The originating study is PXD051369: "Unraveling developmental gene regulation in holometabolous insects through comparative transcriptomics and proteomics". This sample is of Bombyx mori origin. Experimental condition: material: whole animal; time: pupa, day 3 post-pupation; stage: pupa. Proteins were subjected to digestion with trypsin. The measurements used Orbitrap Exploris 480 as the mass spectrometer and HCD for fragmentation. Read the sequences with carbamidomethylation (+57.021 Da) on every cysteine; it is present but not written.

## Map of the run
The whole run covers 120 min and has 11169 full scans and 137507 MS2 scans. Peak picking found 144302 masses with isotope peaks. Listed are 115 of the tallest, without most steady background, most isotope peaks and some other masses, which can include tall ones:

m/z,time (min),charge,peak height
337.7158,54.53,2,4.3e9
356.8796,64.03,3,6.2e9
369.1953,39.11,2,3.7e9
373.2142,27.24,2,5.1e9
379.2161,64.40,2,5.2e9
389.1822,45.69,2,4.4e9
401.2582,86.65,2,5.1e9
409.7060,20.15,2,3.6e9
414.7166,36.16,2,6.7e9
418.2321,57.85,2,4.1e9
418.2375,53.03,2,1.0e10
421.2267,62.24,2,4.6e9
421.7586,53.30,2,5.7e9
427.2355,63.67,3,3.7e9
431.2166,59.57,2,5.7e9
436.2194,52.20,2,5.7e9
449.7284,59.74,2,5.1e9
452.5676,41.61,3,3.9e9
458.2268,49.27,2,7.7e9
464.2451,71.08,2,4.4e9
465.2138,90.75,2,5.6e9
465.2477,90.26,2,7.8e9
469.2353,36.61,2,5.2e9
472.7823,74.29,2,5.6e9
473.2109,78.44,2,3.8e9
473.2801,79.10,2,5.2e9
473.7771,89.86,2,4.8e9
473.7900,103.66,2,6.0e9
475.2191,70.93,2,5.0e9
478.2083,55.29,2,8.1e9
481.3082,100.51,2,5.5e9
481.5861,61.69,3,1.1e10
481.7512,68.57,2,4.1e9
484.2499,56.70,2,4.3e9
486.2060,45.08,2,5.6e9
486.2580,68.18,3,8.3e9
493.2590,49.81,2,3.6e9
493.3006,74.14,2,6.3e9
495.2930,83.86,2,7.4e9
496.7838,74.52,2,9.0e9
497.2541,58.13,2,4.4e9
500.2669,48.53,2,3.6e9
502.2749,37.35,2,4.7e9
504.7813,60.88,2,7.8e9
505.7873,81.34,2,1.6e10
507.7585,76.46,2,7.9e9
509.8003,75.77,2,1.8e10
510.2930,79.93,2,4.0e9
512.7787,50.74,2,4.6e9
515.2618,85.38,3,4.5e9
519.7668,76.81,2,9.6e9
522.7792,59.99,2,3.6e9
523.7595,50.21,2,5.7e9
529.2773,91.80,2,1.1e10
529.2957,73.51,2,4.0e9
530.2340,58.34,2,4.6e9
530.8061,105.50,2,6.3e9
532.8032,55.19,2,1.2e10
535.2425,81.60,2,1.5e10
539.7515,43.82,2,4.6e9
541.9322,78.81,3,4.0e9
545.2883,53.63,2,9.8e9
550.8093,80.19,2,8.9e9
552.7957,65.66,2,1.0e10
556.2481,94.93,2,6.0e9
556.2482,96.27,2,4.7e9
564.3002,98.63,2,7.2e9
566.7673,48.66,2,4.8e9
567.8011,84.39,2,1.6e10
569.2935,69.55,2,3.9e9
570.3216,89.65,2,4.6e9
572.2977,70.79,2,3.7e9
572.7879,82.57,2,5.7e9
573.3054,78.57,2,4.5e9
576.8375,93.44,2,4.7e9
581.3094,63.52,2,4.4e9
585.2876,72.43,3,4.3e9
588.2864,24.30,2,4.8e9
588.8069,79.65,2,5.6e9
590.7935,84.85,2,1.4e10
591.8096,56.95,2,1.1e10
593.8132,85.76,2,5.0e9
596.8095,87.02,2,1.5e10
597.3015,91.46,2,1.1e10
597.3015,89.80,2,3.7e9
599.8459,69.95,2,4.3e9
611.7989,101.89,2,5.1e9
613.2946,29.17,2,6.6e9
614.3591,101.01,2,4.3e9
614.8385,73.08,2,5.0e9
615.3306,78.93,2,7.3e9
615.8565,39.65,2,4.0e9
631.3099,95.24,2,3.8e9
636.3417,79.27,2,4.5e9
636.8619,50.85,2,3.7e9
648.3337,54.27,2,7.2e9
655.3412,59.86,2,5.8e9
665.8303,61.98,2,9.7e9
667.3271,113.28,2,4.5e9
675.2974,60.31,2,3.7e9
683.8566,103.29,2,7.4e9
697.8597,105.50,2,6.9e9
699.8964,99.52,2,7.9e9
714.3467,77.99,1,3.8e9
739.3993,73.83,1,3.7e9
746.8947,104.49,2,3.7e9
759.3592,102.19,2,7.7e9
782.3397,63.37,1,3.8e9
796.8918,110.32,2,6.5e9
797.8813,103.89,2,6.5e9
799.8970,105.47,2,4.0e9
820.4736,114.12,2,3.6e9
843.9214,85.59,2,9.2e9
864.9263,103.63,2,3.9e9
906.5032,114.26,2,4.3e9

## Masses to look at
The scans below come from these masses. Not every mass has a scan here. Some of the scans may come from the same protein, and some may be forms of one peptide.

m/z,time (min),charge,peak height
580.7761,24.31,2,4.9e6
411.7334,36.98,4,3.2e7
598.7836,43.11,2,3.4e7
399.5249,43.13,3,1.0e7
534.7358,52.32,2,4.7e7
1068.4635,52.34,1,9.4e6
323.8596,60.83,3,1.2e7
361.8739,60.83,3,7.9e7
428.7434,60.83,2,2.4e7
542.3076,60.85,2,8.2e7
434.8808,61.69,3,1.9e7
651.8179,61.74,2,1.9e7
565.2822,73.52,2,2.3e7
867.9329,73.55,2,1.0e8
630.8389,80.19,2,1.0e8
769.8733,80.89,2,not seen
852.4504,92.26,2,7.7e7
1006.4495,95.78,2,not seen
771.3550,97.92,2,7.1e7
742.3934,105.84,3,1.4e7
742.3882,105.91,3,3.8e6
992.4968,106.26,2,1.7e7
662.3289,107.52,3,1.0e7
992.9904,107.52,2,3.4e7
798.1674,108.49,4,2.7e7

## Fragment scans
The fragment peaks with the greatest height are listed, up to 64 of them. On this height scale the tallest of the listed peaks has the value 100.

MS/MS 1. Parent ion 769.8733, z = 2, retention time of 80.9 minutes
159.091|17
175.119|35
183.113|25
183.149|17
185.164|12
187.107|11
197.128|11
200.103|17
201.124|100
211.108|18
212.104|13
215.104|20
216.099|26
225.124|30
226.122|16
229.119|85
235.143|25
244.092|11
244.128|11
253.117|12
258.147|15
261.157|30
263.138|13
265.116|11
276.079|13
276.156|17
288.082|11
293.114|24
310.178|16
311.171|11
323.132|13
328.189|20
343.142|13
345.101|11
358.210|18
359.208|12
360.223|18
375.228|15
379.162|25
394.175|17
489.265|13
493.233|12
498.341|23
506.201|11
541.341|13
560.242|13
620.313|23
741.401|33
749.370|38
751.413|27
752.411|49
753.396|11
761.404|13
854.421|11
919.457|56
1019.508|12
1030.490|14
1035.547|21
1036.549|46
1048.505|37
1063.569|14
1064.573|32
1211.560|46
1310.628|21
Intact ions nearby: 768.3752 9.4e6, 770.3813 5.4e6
Matched peaks: 261.157 y2 +NK | 360.223 y3 +V | 489.265 y4 +E | 620.313 y5 +M | 1048.505 y9 | 1211.560 y10 +Y | 1310.628 y11 +V | 229.119 b2 +EV | 328.189 b3 +V | 919.457 b8 | 244.128 y2-NH3 | 1030.490 y9-H2O | 211.108 b2-H2O | 310.178 b3-H2O | 201.124 a2
Assignment: EVVYEGLEMEVNK
Reliability: 99%
Close rivals: none

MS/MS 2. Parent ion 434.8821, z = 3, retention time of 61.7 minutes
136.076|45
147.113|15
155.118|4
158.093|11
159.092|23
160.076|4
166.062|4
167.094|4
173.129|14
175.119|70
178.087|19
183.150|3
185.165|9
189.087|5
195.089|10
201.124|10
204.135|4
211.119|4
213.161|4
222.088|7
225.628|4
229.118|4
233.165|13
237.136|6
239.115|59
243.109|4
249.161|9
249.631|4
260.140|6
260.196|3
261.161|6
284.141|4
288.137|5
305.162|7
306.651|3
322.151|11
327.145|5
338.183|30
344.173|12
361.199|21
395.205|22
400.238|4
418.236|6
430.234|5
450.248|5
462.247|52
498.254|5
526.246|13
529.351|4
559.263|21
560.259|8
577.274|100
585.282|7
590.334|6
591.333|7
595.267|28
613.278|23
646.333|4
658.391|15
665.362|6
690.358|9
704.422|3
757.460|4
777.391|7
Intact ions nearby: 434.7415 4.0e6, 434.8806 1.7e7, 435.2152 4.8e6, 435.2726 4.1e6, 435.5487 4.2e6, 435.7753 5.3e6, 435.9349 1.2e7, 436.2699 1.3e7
Matched peaks: 175.119 y1 +R | 361.199 y2 +W | 462.247 y3 +T | 577.274 y4 +D | 690.358 y5 +I | 777.391 y6 +S | 239.115 b2 +TH | 338.183 b3 +V | 395.205 b4 +G | 526.246 b5 +M | 613.278 b6 +S | 158.093 y1-NH3 | 344.173 y2-NH3 | 559.263 y4-H2O | 595.267 b6-H2O | 211.119 a2 | 498.254 a5 | 585.282 a6 | 173.129 internal-SI-CO | 201.124 internal-SI | 229.118 internal-ID | 237.136 internal-HV | 260.140 internal-TW-CO | 288.137 internal-TW | 159.092 imm(W)
Assignment: THVGMSIDTWR
Reliability: 99%
Close rivals: none

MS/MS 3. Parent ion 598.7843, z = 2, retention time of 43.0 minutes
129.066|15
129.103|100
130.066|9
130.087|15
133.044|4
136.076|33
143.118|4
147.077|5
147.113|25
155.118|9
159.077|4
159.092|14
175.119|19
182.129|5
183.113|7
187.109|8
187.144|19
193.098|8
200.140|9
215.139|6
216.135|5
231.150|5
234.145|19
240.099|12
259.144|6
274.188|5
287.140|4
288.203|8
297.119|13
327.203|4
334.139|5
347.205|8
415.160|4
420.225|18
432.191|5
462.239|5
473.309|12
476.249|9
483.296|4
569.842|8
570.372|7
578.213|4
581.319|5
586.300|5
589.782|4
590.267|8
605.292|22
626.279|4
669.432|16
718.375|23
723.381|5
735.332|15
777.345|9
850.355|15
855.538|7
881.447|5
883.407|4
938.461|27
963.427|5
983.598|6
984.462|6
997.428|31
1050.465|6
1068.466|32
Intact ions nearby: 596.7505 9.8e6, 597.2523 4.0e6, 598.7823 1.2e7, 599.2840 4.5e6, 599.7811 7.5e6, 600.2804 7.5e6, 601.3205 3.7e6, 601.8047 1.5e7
Matched peaks: 147.113 y1 +K | 234.145 y2 +S | 420.225 y3 +W | 735.332 y6 +EGE | 850.355 y7 +D | 997.428 y8 +F | 1068.466 y9 +A | 200.140 b2 +KA | 347.205 b3 +F | 462.239 b4 +D | 777.345 b7 +EGE | 963.427 b8 +W | 1050.465 b9 +S | 129.103 y1-H2O | 130.087 y1-NH3 | 216.135 y2-H2O | 182.129 b2-H2O | 183.113 b2-NH3 | 287.140 b5-H2O(2+) | 589.782 prec-H2O(2+) | 590.267 prec-NH3(2+) | 334.139 internal-AFD | 159.092 imm(W)
Assignment: KAFDEGEWSK
Reliability: 99%
Close rivals: none

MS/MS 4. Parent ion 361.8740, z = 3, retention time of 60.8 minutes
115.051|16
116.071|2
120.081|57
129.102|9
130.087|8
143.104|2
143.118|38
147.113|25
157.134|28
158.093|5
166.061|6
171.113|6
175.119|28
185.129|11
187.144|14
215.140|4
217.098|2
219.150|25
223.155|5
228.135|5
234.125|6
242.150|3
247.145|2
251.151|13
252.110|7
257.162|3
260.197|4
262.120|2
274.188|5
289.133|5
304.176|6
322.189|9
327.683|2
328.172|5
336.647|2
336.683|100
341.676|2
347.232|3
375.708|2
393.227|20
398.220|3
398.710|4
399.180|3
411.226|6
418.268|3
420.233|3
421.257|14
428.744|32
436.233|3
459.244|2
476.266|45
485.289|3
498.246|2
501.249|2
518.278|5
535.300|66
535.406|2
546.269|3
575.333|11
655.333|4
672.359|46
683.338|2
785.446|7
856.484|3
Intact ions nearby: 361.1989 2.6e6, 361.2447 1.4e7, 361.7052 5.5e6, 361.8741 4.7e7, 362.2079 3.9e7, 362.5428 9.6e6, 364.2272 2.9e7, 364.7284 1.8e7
Matched peaks: 175.119 y1 +R | 274.188 y2 +V | 421.257 y3 +F | 535.300 y4 +N | 672.359 y5 +H | 336.683 y5(2+) | 785.446 y6 +L | 393.227 y6(2+) | 856.484 y7 +A | 428.744 y7(2+) | 485.289 y8(2+) +L | 115.051 b2 +GG | 228.135 b3 +L | 158.093 y1-NH3 | 257.162 y2-NH3 | 518.278 y4-NH3 | 655.333 y5-NH3 | 328.172 y5-NH3(2+) | 420.233 y7-NH3(2+) | 143.118 internal-GL-CO | 157.134 internal-LA-CO | 171.113 internal-GL | 185.129 internal-LA | 219.150 internal-FV-CO | 223.155 internal-LH-CO | 234.125 internal-NF-CO | 242.150 internal-GLA | 247.145 internal-FV | 251.151 internal-LH | 252.110 internal-HN | 262.120 internal-NF | 322.189 internal-ALH | 399.180 internal-HNF | 436.233 internal-ALHN | 498.246 internal-HNFV | 120.081 imm(F)
Assignment: GGLALHNFVR
Reliability: 99%
Close rivals: none

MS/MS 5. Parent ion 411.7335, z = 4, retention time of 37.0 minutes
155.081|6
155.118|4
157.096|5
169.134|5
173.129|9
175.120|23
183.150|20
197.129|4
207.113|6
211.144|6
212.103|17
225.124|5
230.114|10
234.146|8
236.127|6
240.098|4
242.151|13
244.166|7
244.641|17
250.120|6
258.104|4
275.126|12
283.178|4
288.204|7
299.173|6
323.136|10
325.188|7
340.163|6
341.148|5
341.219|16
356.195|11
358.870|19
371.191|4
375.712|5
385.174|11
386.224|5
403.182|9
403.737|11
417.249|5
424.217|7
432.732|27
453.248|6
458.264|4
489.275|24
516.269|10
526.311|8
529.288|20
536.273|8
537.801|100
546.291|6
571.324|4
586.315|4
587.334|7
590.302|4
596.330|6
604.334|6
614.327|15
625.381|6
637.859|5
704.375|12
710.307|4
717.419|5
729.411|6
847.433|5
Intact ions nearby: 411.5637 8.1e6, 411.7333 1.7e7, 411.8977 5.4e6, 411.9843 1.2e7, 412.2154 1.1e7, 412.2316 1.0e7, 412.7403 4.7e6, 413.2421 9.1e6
Matched peaks: 175.120 y1 +R | 375.712 y6(2+) | 432.732 y7(2+) +N | 489.275 y8(2+) +I | 537.801 y9(2+) +P | 358.870 y9(3+) | 587.334 y10(2+) +V | 637.859 y11(2+) +T | 242.151 b2 +IQ | 299.173 b3 +G | 596.330 y5-NH3 | 847.433 y7-NH3 | 424.217 y7-NH3(2+) | 529.288 y9-NH3(2+) | 225.124 b2-NH3 | 453.248 b5-H2O | 169.134 internal-VP-CO | 183.150 internal-PI-CO | 197.129 internal-VP | 211.144 internal-PI | 212.103 internal-PN | 230.114 internal-GAT | 325.188 internal-PIN
Assignment: IQGATVPINHARPNR
Reliability: 99%
Close rivals: none
Probably co-isolated: HHQILEQISK, 3+, precursor 411.56. Ions: 234.146 y2 | 275.126 b2 | 403.182 b3 | 516.269 b4 | 604.334 y5 | 717.419 y6

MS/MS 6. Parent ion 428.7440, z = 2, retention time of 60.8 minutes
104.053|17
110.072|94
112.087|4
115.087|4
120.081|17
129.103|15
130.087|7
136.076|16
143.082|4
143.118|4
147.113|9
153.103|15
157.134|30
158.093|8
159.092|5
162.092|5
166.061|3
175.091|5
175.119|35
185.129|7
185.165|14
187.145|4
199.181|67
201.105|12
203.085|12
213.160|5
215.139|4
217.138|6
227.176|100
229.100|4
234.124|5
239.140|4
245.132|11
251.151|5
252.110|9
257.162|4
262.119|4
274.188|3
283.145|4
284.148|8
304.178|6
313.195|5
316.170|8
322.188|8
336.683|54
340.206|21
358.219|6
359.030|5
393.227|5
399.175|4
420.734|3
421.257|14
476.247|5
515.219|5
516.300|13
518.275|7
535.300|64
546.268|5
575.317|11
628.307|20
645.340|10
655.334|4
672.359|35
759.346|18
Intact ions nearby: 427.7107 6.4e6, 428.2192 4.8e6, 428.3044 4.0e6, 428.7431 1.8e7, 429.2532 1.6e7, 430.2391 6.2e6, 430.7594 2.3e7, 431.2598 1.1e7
Compared with scan 4, this peptide measures about 227.13 Da lighter. The two peak together, so the shorter may have broken off the longer in the ion source. Recurring here: that scan's y1, y2, y3, y4, y5, y5(2+) and y6(2+).
Matched peaks: 175.119 y1 +R | 274.188 y2 +V | 421.257 y3 +F | 535.300 y4 +N | 672.359 y5 +H | 336.683 y5(2+) | 393.227 y6(2+) +L | 185.129 b2 +AL | 322.188 b3 +H | 158.093 y1-NH3 | 257.162 y2-NH3 | 518.275 y4-NH3 | 655.334 y5-NH3 | 304.178 b3-H2O | 283.145 b5-H2O(2+) | 157.134 a2 | 234.124 internal-NF-CO | 251.151 internal-LH | 252.110 internal-HN | 262.119 internal-NF | 110.072 imm(H) | 112.087 imm(R-NH3) | 120.081 imm(F)
Assignment: ALHNFVR
Reliability: 99%
Close rivals: none

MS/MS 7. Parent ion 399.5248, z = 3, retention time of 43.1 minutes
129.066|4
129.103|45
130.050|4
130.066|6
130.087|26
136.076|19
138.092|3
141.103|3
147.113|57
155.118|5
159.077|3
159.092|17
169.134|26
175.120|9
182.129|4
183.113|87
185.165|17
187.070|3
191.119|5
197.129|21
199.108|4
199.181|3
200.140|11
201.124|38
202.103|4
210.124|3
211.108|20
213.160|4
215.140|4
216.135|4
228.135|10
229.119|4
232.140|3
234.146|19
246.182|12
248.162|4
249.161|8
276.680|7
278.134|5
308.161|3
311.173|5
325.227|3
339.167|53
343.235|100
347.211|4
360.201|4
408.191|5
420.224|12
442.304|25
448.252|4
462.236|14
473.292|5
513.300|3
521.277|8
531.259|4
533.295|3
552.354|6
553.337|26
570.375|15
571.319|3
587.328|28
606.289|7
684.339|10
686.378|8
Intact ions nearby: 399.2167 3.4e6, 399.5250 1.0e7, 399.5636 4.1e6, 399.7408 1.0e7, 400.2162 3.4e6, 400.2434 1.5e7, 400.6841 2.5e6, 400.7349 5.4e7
Same neutral mass as scan 3, in a different charge state and at about the same time. Shared peaks include that scan's b2, b3, b4, y1, y2 and y3.
Matched peaks: 147.113 y1 +K | 234.146 y2 +S | 420.224 y3 +W | 606.289 y5 +GE | 200.140 b2 +KA | 347.211 b3 +F | 462.236 b4 +D | 129.103 y1-H2O | 130.087 y1-NH3 | 216.135 y2-H2O | 202.103 y3-NH3(2+) | 531.259 y4-H2O | 182.129 b2-H2O | 183.113 b2-NH3 | 159.092 imm(W)
Assignment: KAFDEGEWSK
Reliability: 99%
Close rivals: none

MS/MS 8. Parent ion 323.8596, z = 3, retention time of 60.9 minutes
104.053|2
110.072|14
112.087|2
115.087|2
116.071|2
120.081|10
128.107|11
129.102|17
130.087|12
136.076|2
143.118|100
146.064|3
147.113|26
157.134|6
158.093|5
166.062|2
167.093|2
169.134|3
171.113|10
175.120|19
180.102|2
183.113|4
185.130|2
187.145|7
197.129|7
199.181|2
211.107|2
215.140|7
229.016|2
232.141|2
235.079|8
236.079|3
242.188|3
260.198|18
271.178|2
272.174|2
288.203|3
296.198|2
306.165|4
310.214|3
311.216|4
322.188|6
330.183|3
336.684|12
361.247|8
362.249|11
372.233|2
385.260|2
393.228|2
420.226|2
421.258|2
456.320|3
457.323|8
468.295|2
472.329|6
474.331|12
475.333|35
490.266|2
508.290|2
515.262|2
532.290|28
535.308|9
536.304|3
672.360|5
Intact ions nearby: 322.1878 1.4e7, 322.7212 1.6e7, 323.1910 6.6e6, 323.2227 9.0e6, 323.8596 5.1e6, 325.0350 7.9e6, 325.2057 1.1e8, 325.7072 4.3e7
Relative to scan 6, this peptide measures about 113.08 Da heavier. The two peak together, so the shorter may have broken off the longer in the ion source. Recurring here: scan 6's y1, y3, y4, y5, y5(2+) and y6(2+).
Matched peaks: 175.120 y1 +R | 421.258 y3 +FV | 535.308 y4 +N | 672.360 y5 +H | 336.684 y5(2+) | 393.228 y6(2+) +L | 185.130 b2 +LA | 158.093 y1-NH3 | 420.226 y7-NH3(2+) | 532.290 b5-NH3 | 157.134 a2 | 322.188 internal-ALH | 110.072 imm(H) | 112.087 imm(R-NH3) | 120.081 imm(F)
Assignment: LALHNFVR
Reliability: 98%
Close rivals: none

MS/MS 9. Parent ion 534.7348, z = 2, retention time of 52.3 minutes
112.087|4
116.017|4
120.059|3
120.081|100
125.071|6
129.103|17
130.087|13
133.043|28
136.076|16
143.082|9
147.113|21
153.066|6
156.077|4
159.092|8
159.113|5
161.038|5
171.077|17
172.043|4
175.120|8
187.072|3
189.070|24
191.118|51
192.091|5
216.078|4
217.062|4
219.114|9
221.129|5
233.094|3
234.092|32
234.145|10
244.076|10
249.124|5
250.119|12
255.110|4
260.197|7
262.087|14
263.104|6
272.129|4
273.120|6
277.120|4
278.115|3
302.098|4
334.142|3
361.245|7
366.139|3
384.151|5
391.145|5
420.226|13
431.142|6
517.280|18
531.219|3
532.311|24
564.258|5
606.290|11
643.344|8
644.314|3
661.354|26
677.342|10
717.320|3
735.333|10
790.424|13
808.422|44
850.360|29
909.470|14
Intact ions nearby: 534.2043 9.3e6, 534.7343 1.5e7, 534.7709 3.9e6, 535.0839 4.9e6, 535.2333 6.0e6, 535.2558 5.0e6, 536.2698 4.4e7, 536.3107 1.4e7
Against scan 7, the neutral mass is about 128.10 Da lighter. Recurring here: scan 7's y1, y2, y3 and y5. Moved by the same mass: that scan's b3 to 219.114 (b2 here), b4 to 334.142 (b3 here).
Matched peaks: 147.113 y1 +K | 234.145 y2 +S | 420.226 y3 +W | 606.290 y5 +GE | 735.333 y6 +E | 850.360 y7 +D | 219.114 b2 +AF | 334.142 b3 +D | 129.103 y1-H2O | 130.087 y1-NH3 | 717.320 y6-H2O | 191.118 a2 | 302.098 internal-DEG | 431.142 internal-DEGE | 120.081 imm(F) | 159.092 imm(W)
Assignment: AFDEGEWSK
Reliability: 99%
Close rivals: none

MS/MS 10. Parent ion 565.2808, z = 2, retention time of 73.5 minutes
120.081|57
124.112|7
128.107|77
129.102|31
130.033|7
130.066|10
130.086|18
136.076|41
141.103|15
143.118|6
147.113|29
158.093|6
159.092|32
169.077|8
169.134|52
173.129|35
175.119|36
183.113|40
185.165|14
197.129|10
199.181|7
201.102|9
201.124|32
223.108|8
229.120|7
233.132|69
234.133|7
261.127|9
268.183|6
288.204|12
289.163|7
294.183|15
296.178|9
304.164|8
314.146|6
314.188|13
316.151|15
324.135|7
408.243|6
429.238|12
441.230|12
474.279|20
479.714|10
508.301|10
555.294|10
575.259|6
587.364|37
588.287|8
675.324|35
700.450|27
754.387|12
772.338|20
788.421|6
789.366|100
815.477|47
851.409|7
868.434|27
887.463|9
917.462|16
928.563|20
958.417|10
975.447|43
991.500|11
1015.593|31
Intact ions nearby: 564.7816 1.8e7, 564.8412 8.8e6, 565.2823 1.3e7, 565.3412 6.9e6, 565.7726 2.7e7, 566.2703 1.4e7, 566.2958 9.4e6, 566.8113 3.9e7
Matched peaks: 147.113 y1 +K | 294.183 y2 +F | 555.294 y4 +NF | 754.387 y6 +AQ | 868.434 y7 +N | 261.127 b2 +M(+15.99)I | 129.102 y1-H2O | 130.086 y1-NH3 | 851.409 y7-NH3 | 197.129 b2-CH4SO | 233.132 a2 | 120.081 imm(F)
Assignment: M(+15.99)INAQNFFK selected as M+1
Reliability: 80%
Close rivals: anything else, probability 20%

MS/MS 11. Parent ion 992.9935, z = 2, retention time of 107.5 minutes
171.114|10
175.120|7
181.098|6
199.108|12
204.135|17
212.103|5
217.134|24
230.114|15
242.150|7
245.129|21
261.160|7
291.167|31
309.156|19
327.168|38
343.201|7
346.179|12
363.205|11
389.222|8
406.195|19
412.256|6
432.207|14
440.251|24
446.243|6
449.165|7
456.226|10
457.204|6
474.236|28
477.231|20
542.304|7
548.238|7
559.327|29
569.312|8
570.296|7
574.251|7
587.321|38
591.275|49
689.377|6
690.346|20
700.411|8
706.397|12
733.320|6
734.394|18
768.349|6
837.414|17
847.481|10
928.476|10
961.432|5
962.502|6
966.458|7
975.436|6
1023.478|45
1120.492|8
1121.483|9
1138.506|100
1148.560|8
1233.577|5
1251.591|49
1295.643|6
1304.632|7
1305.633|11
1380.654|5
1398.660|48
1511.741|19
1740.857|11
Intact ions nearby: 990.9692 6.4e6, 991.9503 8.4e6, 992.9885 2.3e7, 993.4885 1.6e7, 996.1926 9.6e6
Matched peaks: 204.135 y2 +GK | 291.167 y3 +S | 406.195 y4 +D | 477.231 y5 +A | 591.275 y6 +N | 690.346 y7 +V | 837.414 y8 +F | 966.458 y9 +E | 1023.478 y10 +G | 1138.506 y11 +N(+0.98) | 1251.591 y12 +I | 1398.660 y13 +F | 1511.741 y14 +L | 1740.857 y16 +TQ | 245.129 b2 +FP | 346.179 b3 +T | 474.236 b4 +Q | 587.321 b5 +L | 734.394 b6 +F | 847.481 b7 +I | 962.502 b8 +N(+0.98) | 1148.560 b10 +GE | 1295.643 b11 +F | 574.251 y6-NH3 | 1120.492 y11-H2O | 1121.483 y11-NH3 | 1233.577 y12-H2O | 1380.654 y13-H2O | 456.226 b4-H2O | 569.312 b5-H2O | 570.296 b5-NH3 | 217.134 a2 | 446.243 a4 | 559.327 a5 | 706.397 a6 | 171.114 internal-PT-CO | 181.098 internal-PT-H2O | 199.108 internal-PT | 212.103 internal-TQ-H2O | 230.114 internal-TQ | 242.150 internal-QL | 261.160 internal-LF | 309.156 internal-PTQ-H2O | 327.168 internal-PTQ | 343.201 internal-TQL | 389.222 internal-QLF | 440.251 internal-PTQL | 449.165 internal-N(+0.98)GEF
Assignment: FPTQLFIN(+0.98)GEFVNADSGK
Reliability: 90%
Close rivals: none

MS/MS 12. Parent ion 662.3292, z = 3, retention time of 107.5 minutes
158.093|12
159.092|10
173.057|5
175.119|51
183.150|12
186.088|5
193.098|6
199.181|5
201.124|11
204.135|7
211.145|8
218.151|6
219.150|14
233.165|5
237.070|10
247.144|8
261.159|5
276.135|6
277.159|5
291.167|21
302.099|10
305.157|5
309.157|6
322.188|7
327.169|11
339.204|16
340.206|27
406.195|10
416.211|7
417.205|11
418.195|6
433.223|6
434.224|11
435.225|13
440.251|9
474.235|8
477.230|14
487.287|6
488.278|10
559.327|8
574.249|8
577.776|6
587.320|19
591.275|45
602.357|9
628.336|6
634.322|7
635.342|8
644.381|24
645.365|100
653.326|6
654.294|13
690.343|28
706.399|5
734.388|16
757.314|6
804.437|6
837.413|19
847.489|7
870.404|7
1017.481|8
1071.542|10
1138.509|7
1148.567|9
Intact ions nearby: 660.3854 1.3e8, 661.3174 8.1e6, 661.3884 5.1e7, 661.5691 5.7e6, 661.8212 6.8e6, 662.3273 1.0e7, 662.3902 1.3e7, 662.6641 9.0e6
The same neutral mass as scan 11, in a different charge state and at about the same time. Shared peaks include scan 11's y2, y3, y4, y5, y6, y7, y8 and y11.
Matched peaks: 204.135 y2 +GK | 291.167 y3 +S | 406.195 y4 +D | 477.230 y5 +A | 591.275 y6 +N | 690.343 y7 +V | 837.413 y8 +F | 1138.509 y11 +N(+0.98)GE | 474.235 b4 | 587.320 b5 +L | 734.388 b6 +F | 1148.567 b10 | 574.249 y6-NH3 | 559.327 a5 | 706.399 a6 | 302.099 internal-N(+0.98)GE | 309.157 internal-PTQ-H2O | 327.169 internal-PTQ | 440.251 internal-PTQL
Assignment: FPTQLFIN(+0.98)GEFVNADSGK
Reliability: 95%
Close rivals: none

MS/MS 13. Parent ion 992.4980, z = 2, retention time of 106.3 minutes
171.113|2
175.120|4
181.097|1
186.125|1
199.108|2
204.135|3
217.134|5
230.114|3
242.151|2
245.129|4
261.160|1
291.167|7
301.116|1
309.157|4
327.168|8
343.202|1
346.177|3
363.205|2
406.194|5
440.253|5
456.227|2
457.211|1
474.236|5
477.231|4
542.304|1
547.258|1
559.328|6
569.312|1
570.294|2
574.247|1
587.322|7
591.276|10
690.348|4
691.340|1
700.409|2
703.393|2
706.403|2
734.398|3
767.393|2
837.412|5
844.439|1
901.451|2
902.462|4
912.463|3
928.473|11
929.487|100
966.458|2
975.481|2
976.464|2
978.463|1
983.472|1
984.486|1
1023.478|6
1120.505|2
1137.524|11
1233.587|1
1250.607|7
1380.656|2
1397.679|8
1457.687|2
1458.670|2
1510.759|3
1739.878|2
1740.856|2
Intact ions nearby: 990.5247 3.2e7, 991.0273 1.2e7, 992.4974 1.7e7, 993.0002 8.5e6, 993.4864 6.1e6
Against scan 12, the neutral mass is about 0.98 Da lighter. The peaks in common include scan 12's b5, y2, y3, y4, y5, y6, y7 and y8. Shifted by that mass: that scan's y11 to 1137.524.
Matched peaks: 204.135 y2 +GK | 291.167 y3 +S | 406.194 y4 +D | 477.231 y5 +A | 591.276 y6 +N | 690.348 y7 +V | 837.412 y8 +F | 966.458 y9 +E | 1023.478 y10 +G | 1137.524 y11 +N | 1250.607 y12 +I | 1397.679 y13 +F | 1510.759 y14 +L | 1739.878 y16 +TQ | 245.129 b2 +FP | 346.177 b3 +T | 474.236 b4 +Q | 587.322 b5 +L | 186.125 y2-H2O | 574.247 y6-NH3 | 1120.505 y11-NH3 | 1233.587 y12-NH3 | 1380.656 y13-NH3 | 456.227 b4-H2O | 457.211 b4-NH3 | 569.312 b5-H2O | 570.294 b5-NH3 | 217.134 a2 | 559.328 a5 | 301.116 internal-NGE | 309.157 internal-PTQ-H2O | 327.168 internal-PTQ | 343.202 internal-TQL | 440.253 internal-PTQL | 700.409 internal-PTQLFI
Assignment: FPTQLFINGEFVNADSGK
Reliability: 99%
Close rivals: none

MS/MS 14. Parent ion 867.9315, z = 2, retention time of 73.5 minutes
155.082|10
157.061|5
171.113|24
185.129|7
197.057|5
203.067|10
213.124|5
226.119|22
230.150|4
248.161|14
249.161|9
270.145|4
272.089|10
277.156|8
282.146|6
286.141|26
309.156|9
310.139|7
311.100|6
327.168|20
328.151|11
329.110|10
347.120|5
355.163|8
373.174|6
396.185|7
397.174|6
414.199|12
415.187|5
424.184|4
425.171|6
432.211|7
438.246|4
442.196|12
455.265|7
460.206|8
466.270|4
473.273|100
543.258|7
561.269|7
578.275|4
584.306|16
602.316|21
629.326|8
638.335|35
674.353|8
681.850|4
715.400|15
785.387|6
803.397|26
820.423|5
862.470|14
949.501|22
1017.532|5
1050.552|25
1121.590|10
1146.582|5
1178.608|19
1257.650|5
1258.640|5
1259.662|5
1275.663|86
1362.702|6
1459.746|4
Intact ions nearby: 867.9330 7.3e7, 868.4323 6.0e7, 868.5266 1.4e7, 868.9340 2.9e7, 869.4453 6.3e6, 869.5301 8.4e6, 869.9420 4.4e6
Matched peaks: 248.161 y2 +TK | 473.273 y4 +PQ | 602.316 y5 +E | 715.400 y6 +I | 862.470 y7 +F | 949.501 y8 +S | 1050.552 y9 +T | 1121.590 y10 +A | 1178.608 y11 +G | 1275.663 y12 +P | 638.335 y12(2+) | 1362.702 y13 +S | 681.850 y13(2+) | 171.113 b2 +GL | 286.141 b3 +D | 373.174 b4 +S | 460.206 b5 +S | 230.150 y2-H2O | 455.265 y4-H2O | 584.306 y5-H2O | 1257.650 y12-H2O | 1258.640 y12-NH3 | 629.326 y12-H2O(2+) | 355.163 b4-H2O | 442.196 b5-H2O | 432.211 a5 | 155.082 internal-PG | 203.067 internal-DS | 226.119 internal-PQ | 309.156 internal-PQT-H2O | 327.168 internal-PQT | 414.199 internal-PGATS | 561.269 internal-PGATSF
Assignment: GLDSSPGATSFIEPQTK
Reliability: 99%
Close rivals: none

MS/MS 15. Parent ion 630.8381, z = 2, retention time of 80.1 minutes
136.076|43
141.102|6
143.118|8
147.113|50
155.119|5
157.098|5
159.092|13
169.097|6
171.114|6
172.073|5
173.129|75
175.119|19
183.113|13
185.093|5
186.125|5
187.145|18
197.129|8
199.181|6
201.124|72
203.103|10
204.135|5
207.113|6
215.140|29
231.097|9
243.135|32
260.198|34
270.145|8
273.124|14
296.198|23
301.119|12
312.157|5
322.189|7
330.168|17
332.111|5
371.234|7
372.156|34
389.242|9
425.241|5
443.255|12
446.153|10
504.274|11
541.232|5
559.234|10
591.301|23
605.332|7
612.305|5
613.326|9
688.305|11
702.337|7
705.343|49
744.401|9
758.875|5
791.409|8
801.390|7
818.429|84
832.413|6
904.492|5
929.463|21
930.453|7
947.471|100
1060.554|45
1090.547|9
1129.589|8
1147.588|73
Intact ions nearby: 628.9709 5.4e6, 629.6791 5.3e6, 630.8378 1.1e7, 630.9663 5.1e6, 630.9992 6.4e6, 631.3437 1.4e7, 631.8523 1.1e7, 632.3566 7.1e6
Matched peaks: 147.113 y1 +K | 260.198 y2 +L | 389.242 y3 +E | 591.301 y5 +SD | 705.343 y6 +N | 818.429 y7 +L | 947.471 y8 +E | 1060.554 y9 +I | 1147.588 y10 +S | 201.124 b2 +IS | 443.255 b4 +IE | 371.234 y3-H2O | 929.463 y8-H2O | 930.453 y8-NH3 | 183.113 b2-H2O | 296.198 b3-H2O | 425.241 b4-H2O | 173.129 a2 | 215.140 internal-IE-CO | 243.135 internal-IE | 312.157 internal-SIE-H2O | 330.168 internal-SIE | 332.111 internal-SDE | 446.153 internal-NSDE
Assignment: ISIELNSDELK
Reliability: 99%
Close rivals: none

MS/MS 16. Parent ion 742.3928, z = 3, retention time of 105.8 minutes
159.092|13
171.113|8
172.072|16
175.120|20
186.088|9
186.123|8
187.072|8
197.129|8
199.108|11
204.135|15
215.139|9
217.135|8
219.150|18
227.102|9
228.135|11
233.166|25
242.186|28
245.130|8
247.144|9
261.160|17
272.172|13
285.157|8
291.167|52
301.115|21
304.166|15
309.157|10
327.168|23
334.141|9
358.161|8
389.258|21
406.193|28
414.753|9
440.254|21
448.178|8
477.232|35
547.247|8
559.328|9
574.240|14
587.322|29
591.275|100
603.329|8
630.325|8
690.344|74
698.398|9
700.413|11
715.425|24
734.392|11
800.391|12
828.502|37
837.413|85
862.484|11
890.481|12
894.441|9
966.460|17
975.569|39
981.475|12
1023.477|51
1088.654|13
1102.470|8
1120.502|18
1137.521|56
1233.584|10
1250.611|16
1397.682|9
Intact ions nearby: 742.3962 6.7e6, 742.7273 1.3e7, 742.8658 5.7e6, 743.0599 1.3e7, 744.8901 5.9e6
Relative to scan 13, the neutral mass is about 241.18 Da heavier. The peaks in common include that scan's y6, y7, y8, y9, y10, y11, y12 and y13. Moved by the same mass: that scan's b5 to 828.502 (b7 here).
Matched peaks: 204.135 y2 +GK | 291.167 y3 +S | 406.193 y4 +D | 477.232 y5 +A | 591.275 y6 +N | 690.344 y7 +V | 837.413 y8 +F | 966.460 y9 +E | 1023.477 y10 +G | 1137.521 y11 +N | 1250.611 y12 +I | 1397.682 y13 +F | 242.186 b2 +IK | 389.258 b3 +F | 828.502 b7 | 414.753 b7(2+) | 975.569 b8 +F | 1088.654 b9 +I | 186.123 y2-H2O | 1120.502 y11-NH3 | 1233.584 y12-NH3 | 171.113 internal-PT-CO | 172.072 internal-NG | 186.088 internal-NA | 187.072 internal-GE | 199.108 internal-PT | 217.135 internal-FP-CO | 219.150 internal-FV-CO | 228.135 internal-IN | 233.166 internal-LF-CO | 245.130 internal-FP | 247.144 internal-FV | 261.160 internal-LF | 285.157 internal-ING | 301.115 internal-NGE | 309.157 internal-PTQ-H2O | 327.168 internal-PTQ | 334.141 internal-GEF | 440.254 internal-PTQL | 587.322 internal-PTQLF
Assignment: IKFPTQLFINGEFVNADSGK
Reliability: 99%
Close rivals: none

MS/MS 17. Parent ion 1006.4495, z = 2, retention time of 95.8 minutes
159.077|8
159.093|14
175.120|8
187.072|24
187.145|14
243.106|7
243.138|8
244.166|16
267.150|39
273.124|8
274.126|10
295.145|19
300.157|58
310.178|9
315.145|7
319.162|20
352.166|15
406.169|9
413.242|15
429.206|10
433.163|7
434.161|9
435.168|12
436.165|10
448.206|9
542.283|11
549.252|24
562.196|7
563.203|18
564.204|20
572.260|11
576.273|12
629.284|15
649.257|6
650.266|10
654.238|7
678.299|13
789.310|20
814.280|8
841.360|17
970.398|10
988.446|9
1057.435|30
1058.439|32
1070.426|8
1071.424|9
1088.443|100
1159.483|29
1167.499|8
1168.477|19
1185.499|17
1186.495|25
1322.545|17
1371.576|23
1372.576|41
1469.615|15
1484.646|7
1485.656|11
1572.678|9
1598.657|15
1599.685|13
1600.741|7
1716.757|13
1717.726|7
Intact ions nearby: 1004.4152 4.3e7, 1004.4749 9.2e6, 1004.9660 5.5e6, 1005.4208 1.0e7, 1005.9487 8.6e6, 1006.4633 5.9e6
Matched peaks: 319.162 y3 +GDK | 448.206 y4 +E | 549.252 y5 +T | 678.299 y6 +E | 841.360 y7 +Y | 970.398 y8 +E | 1057.435 y9 +S | 1185.499 y10 +Q | 1371.576 y11 +W | 1484.646 y12 +L | 295.145 b2 +FF | 352.166 b3 +G | 1168.477 y10-NH3 | 267.150 a2 | 159.093 imm(W) | 1058.439 y9 isotope | 1186.495 y10 isotope | 1372.576 y11 isotope | 1485.656 y12 isotope
Assignment: FFGSSLWQSEYETEGDK selected as M+2
Reliability: 99%
Close rivals: none

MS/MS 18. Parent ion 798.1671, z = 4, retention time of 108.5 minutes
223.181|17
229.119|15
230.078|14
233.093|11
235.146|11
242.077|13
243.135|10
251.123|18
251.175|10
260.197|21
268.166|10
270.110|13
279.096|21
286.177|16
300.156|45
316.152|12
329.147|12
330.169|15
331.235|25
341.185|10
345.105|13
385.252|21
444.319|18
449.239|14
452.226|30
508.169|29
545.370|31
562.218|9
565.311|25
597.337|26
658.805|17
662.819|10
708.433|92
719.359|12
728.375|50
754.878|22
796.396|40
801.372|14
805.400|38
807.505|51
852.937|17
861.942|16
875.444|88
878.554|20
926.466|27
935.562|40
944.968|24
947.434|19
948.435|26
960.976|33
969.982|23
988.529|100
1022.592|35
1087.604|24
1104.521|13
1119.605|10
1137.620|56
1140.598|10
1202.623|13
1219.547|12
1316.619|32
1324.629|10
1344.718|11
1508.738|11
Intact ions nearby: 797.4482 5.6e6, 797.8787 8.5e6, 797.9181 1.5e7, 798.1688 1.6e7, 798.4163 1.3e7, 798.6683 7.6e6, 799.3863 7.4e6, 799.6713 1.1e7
Matched peaks: 260.197 y2 +LK | 331.235 y3 +A | 444.319 y4 +L | 545.370 y5 +T | 708.433 y6 +Y | 807.505 y7 +V | 935.562 y9 +GA | 1022.592 y10 +S | 1137.620 y11 +D | 300.156 b3 +LAD | 1324.629 b11 | 662.819 b11(2+) | 719.359 b12(2+) +L | 1508.738 b13 +A | 754.878 b13(2+) | 805.400 b14(2+) +T | 861.942 b15(2+) +I | 926.466 b16(2+) +E | 969.982 b17(2+) +S | 1119.605 y11-H2O | 988.529 y19-H2O(2+) | 796.396 b14-H2O(2+) | 852.937 b15-H2O(2+) | 960.976 b17-H2O(2+) | 229.119 internal-DL | 243.135 internal-EL | 268.166 internal-LAT-H2O | 286.177 internal-LAT | 316.152 internal-SID | 330.169 internal-IES | 449.239 internal-YTLA
Assignment: LADLMEQHKEELATIESIDSGAVYTLALK selected as M+1
Reliability: 99%
Close rivals: none

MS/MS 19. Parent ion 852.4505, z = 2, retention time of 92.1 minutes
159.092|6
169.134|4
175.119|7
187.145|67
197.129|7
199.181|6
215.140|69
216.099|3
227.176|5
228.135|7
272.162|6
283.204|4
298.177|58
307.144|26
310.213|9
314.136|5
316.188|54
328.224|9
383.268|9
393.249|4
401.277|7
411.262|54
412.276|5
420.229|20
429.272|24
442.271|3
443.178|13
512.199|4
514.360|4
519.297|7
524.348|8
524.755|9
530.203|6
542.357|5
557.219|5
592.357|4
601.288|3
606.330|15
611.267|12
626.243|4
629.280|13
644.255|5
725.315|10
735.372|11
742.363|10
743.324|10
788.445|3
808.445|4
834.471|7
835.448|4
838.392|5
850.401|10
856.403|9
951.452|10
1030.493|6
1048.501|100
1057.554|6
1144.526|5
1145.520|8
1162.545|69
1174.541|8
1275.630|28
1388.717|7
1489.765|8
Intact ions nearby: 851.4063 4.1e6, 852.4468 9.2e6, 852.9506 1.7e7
Matched peaks: 307.144 y2 +CK | 420.229 y3 +I | 519.297 y4 +V | 606.330 y5 +S | 735.372 y6 +E | 850.401 y7 +D | 951.452 y8 +T | 1048.501 y9 +P | 524.755 y9(2+) | 1162.545 y10 +N | 1275.630 y11 +I | 1388.717 y12 +L | 1489.765 y13 +T | 215.140 b2 +TL | 316.188 b3 +T | 429.272 b4 +L | 542.357 b5 +I | 1030.493 y9-H2O | 1144.526 y10-H2O | 1145.520 y10-NH3 | 197.129 b2-H2O | 298.177 b3-H2O | 411.262 b4-H2O | 524.348 b5-H2O | 187.145 a2 | 401.277 a4 | 514.360 a5 | 199.181 internal-LI-CO | 227.176 internal-LI | 228.135 internal-IN | 310.213 internal-LTL-H2O | 314.136 internal-PTD | 328.224 internal-LTL | 442.271 internal-TLIN | 443.178 internal-PTDE | 629.280 internal-PTDESV
Assignment: TLTLINPTDESVICK
Reliability: 99%
Close rivals: none

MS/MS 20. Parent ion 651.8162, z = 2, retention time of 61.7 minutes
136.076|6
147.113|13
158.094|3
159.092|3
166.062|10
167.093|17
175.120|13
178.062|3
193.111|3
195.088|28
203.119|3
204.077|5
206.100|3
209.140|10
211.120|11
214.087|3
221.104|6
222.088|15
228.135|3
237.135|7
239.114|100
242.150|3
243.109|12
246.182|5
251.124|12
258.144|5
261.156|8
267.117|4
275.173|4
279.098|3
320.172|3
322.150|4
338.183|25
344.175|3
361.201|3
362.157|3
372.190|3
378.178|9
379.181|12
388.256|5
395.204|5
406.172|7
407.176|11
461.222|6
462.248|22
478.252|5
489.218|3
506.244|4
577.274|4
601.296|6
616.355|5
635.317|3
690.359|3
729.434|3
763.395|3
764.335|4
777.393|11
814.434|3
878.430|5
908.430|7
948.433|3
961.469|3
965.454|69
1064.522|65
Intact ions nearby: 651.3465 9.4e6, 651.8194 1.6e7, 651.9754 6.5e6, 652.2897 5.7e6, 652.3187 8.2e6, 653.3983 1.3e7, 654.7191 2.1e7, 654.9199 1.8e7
Same neutral mass as scan 2, at another charge and at about the same time. The peaks in common include scan 2's b3, b4, y1, y2, y3, y4, y5 and y6.
Matched peaks: 175.120 y1 +R | 361.201 y2 +W | 462.248 y3 +T | 577.274 y4 +D | 690.359 y5 +I | 777.393 y6 +S | 908.430 y7 +M | 965.454 y8 +G | 1064.522 y9 +V | 601.296 y10(2+) +H | 239.114 b2 +TH | 338.183 b3 +V | 395.204 b4 +G | 158.094 y1-NH3 | 344.175 y2-NH3 | 948.433 y8-NH3 | 221.104 b2-H2O | 320.172 b3-H2O | 211.120 a2 | 209.140 internal-HV-CO | 237.135 internal-HV | 159.092 imm(W)
Assignment: THVGMSIDTWR
Reliability: 99%
Close rivals: none

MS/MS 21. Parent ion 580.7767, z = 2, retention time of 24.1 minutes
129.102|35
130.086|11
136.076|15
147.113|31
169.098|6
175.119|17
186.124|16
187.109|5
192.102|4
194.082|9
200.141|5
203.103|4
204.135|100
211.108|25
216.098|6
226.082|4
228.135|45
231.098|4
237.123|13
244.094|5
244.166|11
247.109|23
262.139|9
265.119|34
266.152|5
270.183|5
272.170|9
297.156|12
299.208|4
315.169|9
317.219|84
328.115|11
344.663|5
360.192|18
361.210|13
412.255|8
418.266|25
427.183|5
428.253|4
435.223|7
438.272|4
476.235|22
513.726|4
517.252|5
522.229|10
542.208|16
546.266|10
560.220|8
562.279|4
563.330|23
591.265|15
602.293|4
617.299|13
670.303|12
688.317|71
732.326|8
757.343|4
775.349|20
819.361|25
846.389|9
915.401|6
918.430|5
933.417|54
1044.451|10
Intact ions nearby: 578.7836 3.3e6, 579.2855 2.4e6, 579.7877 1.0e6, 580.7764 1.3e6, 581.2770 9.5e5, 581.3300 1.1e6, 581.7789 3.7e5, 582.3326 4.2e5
Matched peaks: 147.113 y1 +K | 262.139 y2 +D | 361.210 y3 +V | 476.235 y4 +D | 591.265 y5 +N(+0.98) | 688.317 y6 +P | 344.663 y6(2+) | 775.349 y7 +S | 846.389 y8 +A | 933.417 y9 +S | 228.135 b2 +VQ | 315.169 b3 +S | 129.102 y1-H2O | 130.086 y1-NH3 | 670.303 y6-H2O | 757.343 y7-H2O | 915.401 y9-H2O | 1044.451 y10-NH3 | 522.229 y10-H2O(2+) | 211.108 b2-NH3 | 297.156 b3-H2O | 200.141 a2 | 328.115 internal-PN(+0.98)D | 427.183 internal-PN(+0.98)DV | 542.208 internal-PN(+0.98)DVD
Assignment: VQSASPN(+0.98)DVDK
Reliability: 99%
Close rivals: none

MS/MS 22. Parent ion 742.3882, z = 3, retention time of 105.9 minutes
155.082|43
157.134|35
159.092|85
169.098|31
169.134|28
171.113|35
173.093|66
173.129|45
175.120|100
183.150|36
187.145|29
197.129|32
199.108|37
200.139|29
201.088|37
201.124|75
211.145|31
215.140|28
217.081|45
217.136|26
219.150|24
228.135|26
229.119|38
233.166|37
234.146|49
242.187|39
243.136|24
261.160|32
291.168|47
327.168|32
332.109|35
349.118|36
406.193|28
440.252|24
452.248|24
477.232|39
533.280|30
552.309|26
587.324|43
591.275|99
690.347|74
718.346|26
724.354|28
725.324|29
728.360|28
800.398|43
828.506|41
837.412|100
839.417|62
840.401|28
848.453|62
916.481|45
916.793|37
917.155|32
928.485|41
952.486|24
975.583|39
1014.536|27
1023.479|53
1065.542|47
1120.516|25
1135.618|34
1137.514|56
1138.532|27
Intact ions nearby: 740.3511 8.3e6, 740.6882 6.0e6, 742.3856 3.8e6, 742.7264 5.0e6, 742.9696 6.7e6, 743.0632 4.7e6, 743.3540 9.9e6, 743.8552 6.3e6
The same precursor as scan 16 and at about the same time. Shared peaks include scan 16's y3, y4, y5, y6, y7, y8, y10 and y11.
Matched peaks: 291.168 y3 +SGK | 406.193 y4 +D | 477.232 y5 +A | 591.275 y6 +N | 690.347 y7 +V | 837.412 y8 +F | 1023.479 y10 +GE | 1137.514 y11 +N | 242.187 b2 +IK | 828.506 b7 | 975.583 b8 +F | 327.168 internal-PTQ | 440.252 internal-PTQL | 587.324 internal-PTQLF
Assignment: IKFPTQLFINGEFVNADSGK
Reliability: 90%
Close rivals: none

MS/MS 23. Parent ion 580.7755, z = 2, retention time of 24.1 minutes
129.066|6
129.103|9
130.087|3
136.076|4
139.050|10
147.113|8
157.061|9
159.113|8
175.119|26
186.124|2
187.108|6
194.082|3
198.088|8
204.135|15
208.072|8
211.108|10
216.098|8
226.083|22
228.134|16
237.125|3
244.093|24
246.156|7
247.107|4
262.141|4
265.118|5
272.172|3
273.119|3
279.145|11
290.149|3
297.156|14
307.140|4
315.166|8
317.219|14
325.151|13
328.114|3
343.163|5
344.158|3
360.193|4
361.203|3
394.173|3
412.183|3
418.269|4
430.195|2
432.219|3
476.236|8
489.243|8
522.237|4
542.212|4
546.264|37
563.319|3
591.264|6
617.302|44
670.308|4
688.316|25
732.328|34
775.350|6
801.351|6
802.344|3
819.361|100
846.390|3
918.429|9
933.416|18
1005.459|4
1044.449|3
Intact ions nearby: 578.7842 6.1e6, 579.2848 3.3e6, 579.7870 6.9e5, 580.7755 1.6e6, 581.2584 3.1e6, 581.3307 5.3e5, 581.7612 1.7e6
The same precursor as scan 21 and at about the same time. Recurring here: that scan's y1, y2, y4, y5, y6, y7, y8 and y9.
Matched peaks: 147.113 y1 +K | 262.141 y2 +D | 476.236 y4 +DV | 591.264 y5 +N(+0.98) | 688.316 y6 +P | 775.350 y7 +S | 846.390 y8 +A | 933.416 y9 +S | 228.134 b2 +VQ | 315.166 b3 +S | 129.103 y1-H2O | 130.087 y1-NH3 | 670.308 y6-H2O | 1044.449 y10-NH3 | 522.237 y10-H2O(2+) | 211.108 b2-NH3 | 297.156 b3-H2O | 328.114 internal-PN(+0.98)D | 343.163 internal-SASP | 542.212 internal-PN(+0.98)DVD
Assignment: VQSASPN(+0.98)DVDK
Reliability: 99%
Close rivals: none

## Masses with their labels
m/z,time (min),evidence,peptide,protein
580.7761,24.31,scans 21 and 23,VQSASPN(+0.98)DVDK,10-formyltetrahydrofolate dehydrogenase (A0A8R2M4A7)
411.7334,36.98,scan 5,IQGATVPINHARPNR,10-formyltetrahydrofolate dehydrogenase (A0A8R2M4A7)
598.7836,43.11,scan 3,KAFDEGEWSK,10-formyltetrahydrofolate dehydrogenase (A0A8R2M4A7)
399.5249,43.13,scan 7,KAFDEGEWSK,10-formyltetrahydrofolate dehydrogenase (A0A8R2M4A7)
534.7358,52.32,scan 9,AFDEGEWSK,10-formyltetrahydrofolate dehydrogenase (A0A8R2M4A7)
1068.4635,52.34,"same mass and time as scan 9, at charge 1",AFDEGEWSK,10-formyltetrahydrofolate dehydrogenase (A0A8R2M4A7)
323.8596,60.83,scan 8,LALHNFVR,10-formyltetrahydrofolate dehydrogenase (A0A8R2M4A7)
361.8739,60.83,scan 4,GGLALHNFVR,10-formyltetrahydrofolate dehydrogenase (A0A8R2M4A7)
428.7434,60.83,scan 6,ALHNFVR,10-formyltetrahydrofolate dehydrogenase (A0A8R2M4A7)
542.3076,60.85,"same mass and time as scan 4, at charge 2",GGLALHNFVR,10-formyltetrahydrofolate dehydrogenase (A0A8R2M4A7)
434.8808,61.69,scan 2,THVGMSIDTWR,10-formyltetrahydrofolate dehydrogenase (A0A8R2M4A7)
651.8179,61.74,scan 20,THVGMSIDTWR,10-formyltetrahydrofolate dehydrogenase (A0A8R2M4A7)
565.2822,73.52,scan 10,M(+15.99)INAQNFFK selected as M+1 (uncertain),"10-formyltetrahydrofolate dehydrogenase (A0A8R2M4A7), if the peptide is right"
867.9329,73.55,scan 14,GLDSSPGATSFIEPQTK,10-formyltetrahydrofolate dehydrogenase (A0A8R2M4A7)
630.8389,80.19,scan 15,ISIELNSDELK,10-formyltetrahydrofolate dehydrogenase (A0A8R2M4A7)
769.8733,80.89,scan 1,EVVYEGLEMEVNK,10-formyltetrahydrofolate dehydrogenase (A0A8R2M4A7)
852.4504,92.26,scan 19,TLTLINPTDESVICK,10-formyltetrahydrofolate dehydrogenase (A0A8R2M4A7)
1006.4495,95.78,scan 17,FFGSSLWQSEYETEGDK selected as M+2,10-formyltetrahydrofolate dehydrogenase (A0A8R2M4A7)
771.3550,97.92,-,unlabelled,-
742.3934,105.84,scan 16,IKFPTQLFINGEFVNADSGK,10-formyltetrahydrofolate dehydrogenase (A0A8R2M4A7)
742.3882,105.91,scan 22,IKFPTQLFINGEFVNADSGK,10-formyltetrahydrofolate dehydrogenase (A0A8R2M4A7)
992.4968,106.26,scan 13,FPTQLFINGEFVNADSGK,10-formyltetrahydrofolate dehydrogenase (A0A8R2M4A7)
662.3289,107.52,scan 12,FPTQLFIN(+0.98)GEFVNADSGK,10-formyltetrahydrofolate dehydrogenase (A0A8R2M4A7)
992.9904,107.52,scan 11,FPTQLFIN(+0.98)GEFVNADSGK,10-formyltetrahydrofolate dehydrogenase (A0A8R2M4A7)
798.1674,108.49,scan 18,LADLMEQHKEELATIESIDSGAVYTLALK selected as M+1,10-formyltetrahydrofolate dehydrogenase (A0A8R2M4A7)

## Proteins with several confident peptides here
- Scans 1, 2, 3, 4, 5, 6, 7, 8, 9, 11, 12, 13, 14, 15, 16, 17, 18, 19, 20, 21, 22 and 23: 16 peptides of 10-formyltetrahydrofolate dehydrogenase (A0A8R2M4A7). These scans cover residues 231-257, 271-287, 339-349, 427-439, 442-487, 494-503, 516-555 and 564-578 of its 926 residues. Scan 10 may belong here too.